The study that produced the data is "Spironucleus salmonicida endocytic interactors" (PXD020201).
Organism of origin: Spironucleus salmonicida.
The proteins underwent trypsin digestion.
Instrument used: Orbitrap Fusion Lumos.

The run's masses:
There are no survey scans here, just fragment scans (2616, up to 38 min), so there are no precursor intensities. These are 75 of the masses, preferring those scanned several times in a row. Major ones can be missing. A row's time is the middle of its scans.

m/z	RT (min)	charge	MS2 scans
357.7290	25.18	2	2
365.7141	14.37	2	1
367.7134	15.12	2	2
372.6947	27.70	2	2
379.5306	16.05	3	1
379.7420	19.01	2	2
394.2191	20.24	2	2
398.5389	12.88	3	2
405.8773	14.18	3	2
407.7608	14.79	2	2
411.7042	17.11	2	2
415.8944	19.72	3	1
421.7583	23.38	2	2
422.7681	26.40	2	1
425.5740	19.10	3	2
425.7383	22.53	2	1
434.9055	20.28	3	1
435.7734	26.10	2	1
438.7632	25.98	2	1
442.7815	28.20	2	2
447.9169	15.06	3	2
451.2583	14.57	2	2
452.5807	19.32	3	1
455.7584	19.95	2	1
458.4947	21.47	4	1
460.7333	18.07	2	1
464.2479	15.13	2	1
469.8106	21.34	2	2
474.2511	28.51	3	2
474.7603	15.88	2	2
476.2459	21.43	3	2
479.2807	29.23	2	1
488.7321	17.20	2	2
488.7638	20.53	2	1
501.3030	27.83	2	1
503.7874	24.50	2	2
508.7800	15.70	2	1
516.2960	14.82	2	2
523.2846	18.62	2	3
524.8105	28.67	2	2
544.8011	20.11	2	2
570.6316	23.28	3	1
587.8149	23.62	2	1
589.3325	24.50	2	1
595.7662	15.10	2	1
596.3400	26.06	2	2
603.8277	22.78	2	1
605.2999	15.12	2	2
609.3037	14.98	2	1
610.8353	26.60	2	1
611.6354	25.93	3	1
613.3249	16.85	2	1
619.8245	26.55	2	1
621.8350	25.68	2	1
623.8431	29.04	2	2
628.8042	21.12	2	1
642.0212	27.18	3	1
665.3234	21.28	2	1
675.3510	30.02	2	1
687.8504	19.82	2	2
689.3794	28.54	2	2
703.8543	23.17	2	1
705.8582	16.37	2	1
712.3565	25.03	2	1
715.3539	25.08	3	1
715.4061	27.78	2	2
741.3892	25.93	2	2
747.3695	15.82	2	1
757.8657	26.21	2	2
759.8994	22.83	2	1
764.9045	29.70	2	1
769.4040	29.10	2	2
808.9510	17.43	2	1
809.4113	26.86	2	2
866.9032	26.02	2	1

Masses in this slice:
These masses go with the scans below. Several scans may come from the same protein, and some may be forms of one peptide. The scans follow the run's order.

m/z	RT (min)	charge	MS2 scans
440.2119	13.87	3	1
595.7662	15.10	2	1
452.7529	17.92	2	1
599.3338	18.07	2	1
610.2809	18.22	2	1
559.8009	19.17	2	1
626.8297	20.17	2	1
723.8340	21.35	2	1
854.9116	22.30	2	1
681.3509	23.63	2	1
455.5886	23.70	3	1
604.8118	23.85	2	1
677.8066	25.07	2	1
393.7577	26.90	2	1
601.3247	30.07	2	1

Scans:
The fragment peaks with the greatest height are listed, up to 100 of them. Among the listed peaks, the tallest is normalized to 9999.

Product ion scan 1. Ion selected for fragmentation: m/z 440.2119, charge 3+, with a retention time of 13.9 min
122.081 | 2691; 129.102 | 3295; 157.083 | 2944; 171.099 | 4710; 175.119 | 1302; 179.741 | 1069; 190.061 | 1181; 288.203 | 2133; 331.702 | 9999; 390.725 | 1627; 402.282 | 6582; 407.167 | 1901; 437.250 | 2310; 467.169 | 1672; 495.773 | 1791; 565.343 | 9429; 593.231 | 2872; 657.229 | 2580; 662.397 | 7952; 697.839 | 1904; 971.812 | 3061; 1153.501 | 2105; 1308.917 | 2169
Marked peaks:
402.282,y3 +VRK
565.343,y4 +Y
662.397,y5 +P
331.702,y5++
657.229,b6
129.102,y1-H2O
407.167,b4-CH4SO
593.231,b6-CH4SO
Peptide call: AM[+15.9949]HDADPYVRK (confidence 0.90)
From: AP complex subunit beta (SS50377_11226, V6M5H2)

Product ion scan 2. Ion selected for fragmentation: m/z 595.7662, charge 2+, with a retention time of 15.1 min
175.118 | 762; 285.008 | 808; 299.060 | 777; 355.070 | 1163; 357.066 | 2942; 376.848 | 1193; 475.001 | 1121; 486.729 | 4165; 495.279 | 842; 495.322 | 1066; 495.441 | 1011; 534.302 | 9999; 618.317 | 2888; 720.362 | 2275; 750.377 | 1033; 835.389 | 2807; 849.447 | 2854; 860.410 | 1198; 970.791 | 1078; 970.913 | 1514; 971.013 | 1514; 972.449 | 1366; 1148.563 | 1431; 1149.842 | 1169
Marked peaks:
175.118,y1 +R
534.302,y4 +PYV
720.362,y6 +AD
835.389,y7 +D
972.449,y8 +H
486.729,y8++
Peptide call: AM[+15.9949]HDADPYVR (confidence 0.99)
From: AP complex subunit beta (SS50377_11226, V6M5H2)

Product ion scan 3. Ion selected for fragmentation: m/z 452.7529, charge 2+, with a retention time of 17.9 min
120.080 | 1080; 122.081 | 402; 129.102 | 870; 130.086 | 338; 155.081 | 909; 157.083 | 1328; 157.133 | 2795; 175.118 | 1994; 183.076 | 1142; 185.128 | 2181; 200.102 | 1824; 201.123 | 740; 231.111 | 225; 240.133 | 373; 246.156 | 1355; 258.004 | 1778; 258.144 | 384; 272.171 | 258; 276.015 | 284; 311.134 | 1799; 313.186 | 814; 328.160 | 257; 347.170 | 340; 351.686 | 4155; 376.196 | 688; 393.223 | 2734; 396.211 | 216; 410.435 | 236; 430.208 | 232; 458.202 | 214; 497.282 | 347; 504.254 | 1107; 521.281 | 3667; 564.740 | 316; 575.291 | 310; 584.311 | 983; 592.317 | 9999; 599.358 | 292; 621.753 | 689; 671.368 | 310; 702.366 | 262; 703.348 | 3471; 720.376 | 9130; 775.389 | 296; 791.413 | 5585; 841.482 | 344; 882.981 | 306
Marked peaks:
175.118,y1 +R
246.156,y2 +A
393.223,y3 +F
521.281,y4 +Q
592.317,y5 +A
720.376,y6 +Q
791.413,y7 +A
396.211,y7++
185.128,b2 +LA
313.186,b3 +Q
376.196,y3-NH3
504.254,y4-NH3
575.291,y5-NH3
703.348,y6-NH3
157.133,a2
200.102,internal AQ
328.160,internal QAQ
347.170,internal AQF
120.080,imm F
Peptide call: LAQAQFAR (confidence 0.99)
From: EF-hand domain-containing protein (SS50377_17564, V6LE65)

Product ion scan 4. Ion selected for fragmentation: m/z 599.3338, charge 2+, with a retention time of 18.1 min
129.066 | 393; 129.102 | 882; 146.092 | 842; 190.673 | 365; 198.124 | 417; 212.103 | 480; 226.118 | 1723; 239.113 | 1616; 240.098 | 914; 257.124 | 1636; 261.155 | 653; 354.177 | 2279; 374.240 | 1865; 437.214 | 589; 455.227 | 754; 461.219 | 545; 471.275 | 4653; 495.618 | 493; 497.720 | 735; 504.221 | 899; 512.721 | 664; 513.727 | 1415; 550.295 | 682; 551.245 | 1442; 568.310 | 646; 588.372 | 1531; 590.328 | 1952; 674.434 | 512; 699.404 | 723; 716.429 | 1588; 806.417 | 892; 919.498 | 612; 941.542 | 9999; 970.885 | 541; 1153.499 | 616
Marked peaks:
261.155,y2 +NK
374.240,y3 +L
588.372,y5 +TI
716.429,y6 +Q
941.542,y8 +PQ
471.275,y8++
257.124,b2 +QQ
354.177,b3 +P
129.102,y1-H2O
699.404,y6-NH3
239.113,b2-H2O
240.098,b2-NH3
806.417,b7-H2O
919.498,b8-H2O
590.328,p-H2O++
198.124,internal QP-CO
226.118,internal QP
455.227,internal PQQT
568.310,internal PQQTI
Peptide call: QQPQQTILNK (confidence 0.99)
From: Uncharacterized protein (SS50377_20142, V6LKW9)

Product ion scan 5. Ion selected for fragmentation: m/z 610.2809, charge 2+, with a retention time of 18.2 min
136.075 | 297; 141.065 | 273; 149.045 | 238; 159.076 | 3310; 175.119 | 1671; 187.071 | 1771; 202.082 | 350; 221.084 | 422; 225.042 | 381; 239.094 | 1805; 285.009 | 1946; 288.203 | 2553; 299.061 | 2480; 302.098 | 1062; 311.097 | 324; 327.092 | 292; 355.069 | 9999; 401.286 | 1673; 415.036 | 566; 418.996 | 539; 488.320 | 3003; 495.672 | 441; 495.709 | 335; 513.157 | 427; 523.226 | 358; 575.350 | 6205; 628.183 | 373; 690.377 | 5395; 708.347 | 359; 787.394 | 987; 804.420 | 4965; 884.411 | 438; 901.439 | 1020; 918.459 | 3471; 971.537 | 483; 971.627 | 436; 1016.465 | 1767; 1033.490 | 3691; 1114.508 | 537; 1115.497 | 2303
Marked peaks:
175.119,y1 +R
288.203,y2 +I
401.286,y3 +I
488.320,y4 +S
575.350,y5 +S
690.377,y6 +D
804.420,y7 +N
918.459,y8 +N
1033.490,y9 +D
187.071,b2 +DA
302.098,b3 +D
787.394,y7-NH3
901.439,y8-NH3
1016.465,y9-NH3
513.157,b5-NH3
628.183,b6-NH3
159.076,a2
Peptide call: DADNNDSSIIR (confidence 0.99)
From: AP complex subunit beta (SS50377_11226, V6M5H2)

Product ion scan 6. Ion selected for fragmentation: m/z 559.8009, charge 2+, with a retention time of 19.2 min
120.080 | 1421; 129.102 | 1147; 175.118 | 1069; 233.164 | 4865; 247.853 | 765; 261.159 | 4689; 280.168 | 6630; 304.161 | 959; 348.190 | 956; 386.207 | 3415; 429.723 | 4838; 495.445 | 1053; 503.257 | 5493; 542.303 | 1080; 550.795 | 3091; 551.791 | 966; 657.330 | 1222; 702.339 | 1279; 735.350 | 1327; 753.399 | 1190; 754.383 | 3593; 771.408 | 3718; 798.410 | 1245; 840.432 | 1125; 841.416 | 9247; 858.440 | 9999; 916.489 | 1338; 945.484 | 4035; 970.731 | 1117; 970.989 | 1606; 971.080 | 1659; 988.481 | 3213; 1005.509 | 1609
Marked peaks:
175.118,y1 +R
304.161,y2 +E
280.168,y4++ +VR
771.408,y6 +PD
386.207,y6++
858.440,y7 +S
429.723,y7++
1005.509,y8 +F
503.257,y8++
261.159,b2 +IF
348.190,b3 +S
542.303,y4-NH3
657.330,y5-NH3
753.399,y6-H2O
754.383,y6-NH3
840.432,y7-H2O
841.416,y7-NH3
988.481,y8-NH3
798.410,b7-NH3
233.164,a2
550.795,p-H2O++
120.080,imm F
Peptide call: IFSPDVRER (confidence 0.95)
From: AP complex subunit beta (SS50377_11226, V6M5H2)

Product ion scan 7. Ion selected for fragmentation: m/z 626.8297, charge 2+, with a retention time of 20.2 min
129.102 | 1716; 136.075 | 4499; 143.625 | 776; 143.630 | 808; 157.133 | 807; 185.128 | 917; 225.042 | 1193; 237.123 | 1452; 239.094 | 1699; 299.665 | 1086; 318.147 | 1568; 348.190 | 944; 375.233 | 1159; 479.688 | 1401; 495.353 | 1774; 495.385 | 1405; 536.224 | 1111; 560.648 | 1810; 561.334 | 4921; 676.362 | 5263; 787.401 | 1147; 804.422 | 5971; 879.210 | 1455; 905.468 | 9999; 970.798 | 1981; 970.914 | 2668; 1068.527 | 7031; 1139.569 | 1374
Marked peaks:
375.233,y3 +VTR
561.334,y5 +SV
676.362,y6 +D
804.422,y7 +Q
905.468,y8 +T
1068.527,y9 +Y
1139.569,y10 +A
185.128,b2 +LA
348.190,b3 +Y
787.401,y7-NH3
157.133,a2
136.075,imm Y
Peptide call: LAYTQDSVVTR (confidence 0.99)
From: EF-hand domain-containing protein (SS50377_17564, V6LE65)

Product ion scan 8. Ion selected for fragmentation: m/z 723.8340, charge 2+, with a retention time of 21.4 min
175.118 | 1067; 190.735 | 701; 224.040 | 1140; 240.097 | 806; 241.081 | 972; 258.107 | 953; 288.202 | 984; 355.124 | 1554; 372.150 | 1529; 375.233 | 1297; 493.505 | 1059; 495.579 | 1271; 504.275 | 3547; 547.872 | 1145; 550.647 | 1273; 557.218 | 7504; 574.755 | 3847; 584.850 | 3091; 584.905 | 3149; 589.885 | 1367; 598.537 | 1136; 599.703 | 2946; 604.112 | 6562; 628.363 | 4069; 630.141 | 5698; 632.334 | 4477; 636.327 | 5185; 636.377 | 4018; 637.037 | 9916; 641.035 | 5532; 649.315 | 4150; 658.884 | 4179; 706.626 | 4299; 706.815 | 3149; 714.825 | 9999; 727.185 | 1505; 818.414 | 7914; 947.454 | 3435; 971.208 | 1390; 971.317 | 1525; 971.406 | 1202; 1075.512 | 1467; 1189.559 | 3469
Marked peaks:
175.118,y1 +R
288.202,y2 +L
375.233,y3 +S
504.275,y4 +E
632.334,y5 +Q
818.414,y6 +W
947.454,y7 +E
1075.512,y8 +Q
1189.559,y9 +N
258.107,b2 +QE
372.150,b3 +N
240.097,b2-H2O
241.081,b2-NH3
355.124,b3-NH3
714.825,p-H2O++
Peptide call: QENQEWQESLR (confidence 0.99)
From: AP complex subunit beta (SS50377_11226, V6M5H2)

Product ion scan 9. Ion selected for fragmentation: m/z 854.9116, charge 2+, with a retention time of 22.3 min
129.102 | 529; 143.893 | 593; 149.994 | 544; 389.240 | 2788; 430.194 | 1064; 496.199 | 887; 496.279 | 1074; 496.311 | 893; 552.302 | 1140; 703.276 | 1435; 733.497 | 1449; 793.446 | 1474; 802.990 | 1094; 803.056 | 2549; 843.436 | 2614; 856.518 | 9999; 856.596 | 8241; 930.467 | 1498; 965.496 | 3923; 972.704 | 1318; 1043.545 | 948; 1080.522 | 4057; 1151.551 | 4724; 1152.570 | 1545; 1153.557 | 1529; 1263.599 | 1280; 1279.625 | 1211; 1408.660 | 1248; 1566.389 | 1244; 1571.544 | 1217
Marked peaks:
389.240,y3 +LEK
552.302,y4 +Y
793.446,y7 +GAL
965.496,y9 +GD
1080.522,y10 +D
1151.551,y11 +A
1279.625,y12 +Q
1408.660,y13 +E
430.194,b4
129.102,y1-H2O
Peptide call: VSNEQADGDGALYLEK (confidence 0.99)
From: AP complex subunit beta (SS50377_11226, V6M5H2)

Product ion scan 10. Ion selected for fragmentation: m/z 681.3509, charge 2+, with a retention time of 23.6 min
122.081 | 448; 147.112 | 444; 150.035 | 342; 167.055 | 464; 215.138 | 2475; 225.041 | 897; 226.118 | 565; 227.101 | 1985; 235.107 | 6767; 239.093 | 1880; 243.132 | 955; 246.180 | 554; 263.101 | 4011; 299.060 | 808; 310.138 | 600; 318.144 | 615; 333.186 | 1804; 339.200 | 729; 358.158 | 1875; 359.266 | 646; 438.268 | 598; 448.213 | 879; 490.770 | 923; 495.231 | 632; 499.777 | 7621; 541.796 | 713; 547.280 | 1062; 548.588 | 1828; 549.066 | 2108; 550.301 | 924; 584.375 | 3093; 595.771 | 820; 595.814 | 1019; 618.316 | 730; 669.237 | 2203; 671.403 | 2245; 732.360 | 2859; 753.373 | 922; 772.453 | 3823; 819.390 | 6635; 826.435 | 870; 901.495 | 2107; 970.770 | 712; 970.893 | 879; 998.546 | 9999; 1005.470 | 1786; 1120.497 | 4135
Marked peaks:
147.112,y1 +K
246.180,y2 +V
359.266,y3 +I
584.375,y5 +PQ
671.403,y6 +S
772.453,y7 +T
901.495,y8 +E
998.546,y9 +P
499.777,y9++
550.301,y10++ +T
263.101,b2 +DF
490.770,y9-H2O++
235.107,a2
226.118,internal PQ
227.101,internal PE
339.200,internal PQI
438.268,internal PQIV
Peptide call: DFTPETSPQIVK (confidence 0.99)
From: Importin beta-3 subunit (SS50377_10111, V6LY58)
Probable second peptide in the scan: LEDWSNAVDSAR/2 at m/z 681.82, with b2 243.132, y3 333.186, b3 358.158, y4 448.213, y5 547.280, y6 618.316, y7 732.360, y8 819.390, y9 1005.470, y10 1120.497

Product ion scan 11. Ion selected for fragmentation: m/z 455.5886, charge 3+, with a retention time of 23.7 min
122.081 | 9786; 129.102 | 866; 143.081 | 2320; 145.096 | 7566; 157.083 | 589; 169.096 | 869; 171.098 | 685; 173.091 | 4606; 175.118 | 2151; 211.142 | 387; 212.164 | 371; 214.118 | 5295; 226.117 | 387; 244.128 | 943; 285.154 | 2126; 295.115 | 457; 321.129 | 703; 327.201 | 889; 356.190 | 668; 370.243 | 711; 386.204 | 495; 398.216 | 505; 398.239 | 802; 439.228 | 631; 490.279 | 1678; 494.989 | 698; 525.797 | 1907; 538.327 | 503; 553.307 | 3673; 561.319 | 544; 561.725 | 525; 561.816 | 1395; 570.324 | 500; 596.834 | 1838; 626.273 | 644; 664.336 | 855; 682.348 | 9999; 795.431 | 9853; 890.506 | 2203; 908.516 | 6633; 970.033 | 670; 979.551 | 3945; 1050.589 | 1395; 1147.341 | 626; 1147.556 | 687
Marked peaks:
175.118,y1 +R
553.307,y4 +SYK
682.348,y5 +E
795.431,y6 +I
398.216,y6++
908.516,y7 +L
979.551,y8 +A
490.279,y8++
1050.589,y9 +A
525.797,y9++
561.319,y10++ +A
596.834,y11++ +A
173.091,b2 +TA
244.128,b3 +A
386.204,b5 +AA
570.324,b7 +AL
664.336,y5-H2O
890.506,y7-H2O
226.117,b3-H2O
439.228,b6-H2O
145.096,a2
143.081,internal AA
214.118,internal AAA
285.154,internal AAAA
327.201,internal AAAL
Peptide call: TAAAAALIESYKR (confidence 0.99)
From: EF-hand domain-containing protein (SS50377_17564, V6LE65)

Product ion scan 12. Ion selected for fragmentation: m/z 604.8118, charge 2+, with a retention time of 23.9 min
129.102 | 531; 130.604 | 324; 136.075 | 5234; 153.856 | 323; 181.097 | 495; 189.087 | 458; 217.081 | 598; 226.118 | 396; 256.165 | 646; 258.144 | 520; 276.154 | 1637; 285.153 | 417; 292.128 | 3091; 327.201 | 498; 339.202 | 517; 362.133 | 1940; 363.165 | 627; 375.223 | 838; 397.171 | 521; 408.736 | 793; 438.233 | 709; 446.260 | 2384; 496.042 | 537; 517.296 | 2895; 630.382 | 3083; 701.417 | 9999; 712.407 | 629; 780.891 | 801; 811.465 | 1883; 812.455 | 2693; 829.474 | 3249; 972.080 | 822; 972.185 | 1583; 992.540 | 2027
Marked peaks:
276.154,y2 +EK
375.223,y3 +V
446.260,y4 +A
517.296,y5 +A
630.382,y6 +L
701.417,y7 +A
829.474,y8 +Q
992.540,y9 +Y
217.081,b2 +DT
129.102,y1-H2O
258.144,y2-H2O
811.465,y8-H2O
812.455,y8-NH3
362.133,b3-H2O
189.087,a2
256.165,internal ALA
292.128,internal YQ
327.201,internal ALAA
363.165,internal YQA
136.075,imm Y
Peptide call: DTYQALAAVEK (confidence 0.99)
From: AP complex subunit beta (SS50377_11226, V6M5H2)

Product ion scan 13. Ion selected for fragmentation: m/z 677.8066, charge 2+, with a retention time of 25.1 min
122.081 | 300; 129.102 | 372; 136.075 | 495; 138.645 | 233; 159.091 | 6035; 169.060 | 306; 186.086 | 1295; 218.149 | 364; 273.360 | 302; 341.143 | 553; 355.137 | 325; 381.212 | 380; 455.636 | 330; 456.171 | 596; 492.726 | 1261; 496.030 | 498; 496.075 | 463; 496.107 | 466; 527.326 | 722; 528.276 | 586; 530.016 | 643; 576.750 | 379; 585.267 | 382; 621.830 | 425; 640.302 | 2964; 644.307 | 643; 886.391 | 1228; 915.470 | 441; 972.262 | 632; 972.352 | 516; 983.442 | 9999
Marked peaks:
218.149,y2 +AK
381.212,y3 +Y
528.276,y4 +F
886.391,y7 +END
983.442,y8 +P
585.267,y9++ +W
186.086,b2 +AN
129.102,y1-H2O
576.750,y9-NH3++
169.060,b2-NH3
355.137,b3-NH3
341.143,internal PEN
456.171,internal PEND
136.075,imm Y
159.091,imm W
Peptide call: ANWPENDFYAK (confidence 0.99)
From: Importin beta-3 subunit (SS50377_10111, V6LY58)

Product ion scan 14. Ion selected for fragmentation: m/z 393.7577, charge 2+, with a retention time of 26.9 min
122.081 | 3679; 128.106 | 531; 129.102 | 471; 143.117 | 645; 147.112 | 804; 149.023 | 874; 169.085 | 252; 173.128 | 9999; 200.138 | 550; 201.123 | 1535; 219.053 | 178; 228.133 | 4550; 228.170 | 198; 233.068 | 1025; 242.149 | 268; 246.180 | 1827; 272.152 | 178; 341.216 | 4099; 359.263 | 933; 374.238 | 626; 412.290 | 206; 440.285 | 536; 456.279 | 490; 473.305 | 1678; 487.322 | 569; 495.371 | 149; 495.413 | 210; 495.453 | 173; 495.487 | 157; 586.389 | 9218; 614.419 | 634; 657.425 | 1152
Marked peaks:
147.112,y1 +K
246.180,y2 +V
359.263,y3 +I
473.305,y4 +N
586.389,y5 +L
201.123,b2 +SI
129.102,y1-H2O
228.170,y2-H2O
456.279,y4-NH3
173.128,a2
200.138,internal LN-CO
228.133,internal LN
341.216,internal ILN
440.285,internal LNIV
Peptide call: SILNIVK (confidence 0.90)
From: AP complex subunit beta (SS50377_11226, V6M5H2)

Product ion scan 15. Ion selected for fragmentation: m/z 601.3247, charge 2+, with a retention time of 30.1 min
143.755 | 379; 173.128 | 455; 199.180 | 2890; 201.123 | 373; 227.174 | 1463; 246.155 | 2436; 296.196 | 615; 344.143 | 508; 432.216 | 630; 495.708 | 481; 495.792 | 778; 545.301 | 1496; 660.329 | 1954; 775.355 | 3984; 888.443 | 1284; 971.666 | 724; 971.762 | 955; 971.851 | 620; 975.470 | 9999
Marked peaks:
246.155,y2 +AR
432.216,y4 +AD
545.301,y5 +L
660.329,y6 +D
775.355,y7 +D
888.443,y8 +L
975.470,y9 +S
227.174,b2 +LL
296.196,b3-H2O
199.180,a2
173.128,internal LS-CO
201.123,internal LS
344.143,internal LDD
Peptide call: LLSLDDLADAR (confidence 0.99)
From: AP complex subunit beta (SS50377_11226, V6M5H2)

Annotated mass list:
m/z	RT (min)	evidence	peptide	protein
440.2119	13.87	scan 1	AM[+15.9949]HDADPYVRK	AP complex subunit beta (V6M5H2)
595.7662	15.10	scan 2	AM[+15.9949]HDADPYVR	AP complex subunit beta (V6M5H2)
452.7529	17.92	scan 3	LAQAQFAR	EF-hand domain-containing protein (V6LE65)
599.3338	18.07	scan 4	QQPQQTILNK	Uncharacterized protein (V6LKW9)
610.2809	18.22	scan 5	DADNNDSSIIR	AP complex subunit beta (V6M5H2)
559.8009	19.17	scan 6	IFSPDVRER	AP complex subunit beta (V6M5H2)
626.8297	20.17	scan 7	LAYTQDSVVTR	EF-hand domain-containing protein (V6LE65)
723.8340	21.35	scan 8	QENQEWQESLR	AP complex subunit beta (V6M5H2)
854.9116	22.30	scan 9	VSNEQADGDGALYLEK	AP complex subunit beta (V6M5H2)
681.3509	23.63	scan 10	DFTPETSPQIVK	Importin beta-3 subunit (V6LY58)
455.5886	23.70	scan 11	TAAAAALIESYKR	EF-hand domain-containing protein (V6LE65)
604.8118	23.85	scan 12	DTYQALAAVEK	AP complex subunit beta (V6M5H2)
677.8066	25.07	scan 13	ANWPENDFYAK	Importin beta-3 subunit (V6LY58)
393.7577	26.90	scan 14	SILNIVK	AP complex subunit beta (V6M5H2)
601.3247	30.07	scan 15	LLSLDDLADAR	AP complex subunit beta (V6M5H2)

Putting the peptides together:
- Scans 1, 2, 5, 6, 8, 9, 12, 14 and 15: 9 peptides of AP complex subunit beta (SS50377_11226, V6M5H2). These scans cover residues 5-15, 86-96, 122-132, 220-230, 249-255, 389-404, 529-537 and 544-554 of its 650 residues.
- Scans 3, 7 and 11: 3 peptides of EF-hand domain-containing protein (SS50377_17564, V6LE65). These scans cover residues 139-146, 161-171 and 411-423 of its 649 residues.
- Scans 10 and 13: 2 peptides of Importin beta-3 subunit (SS50377_10111, V6LY58). These scans cover residues 464-474 and 794-805 of its 937 residues.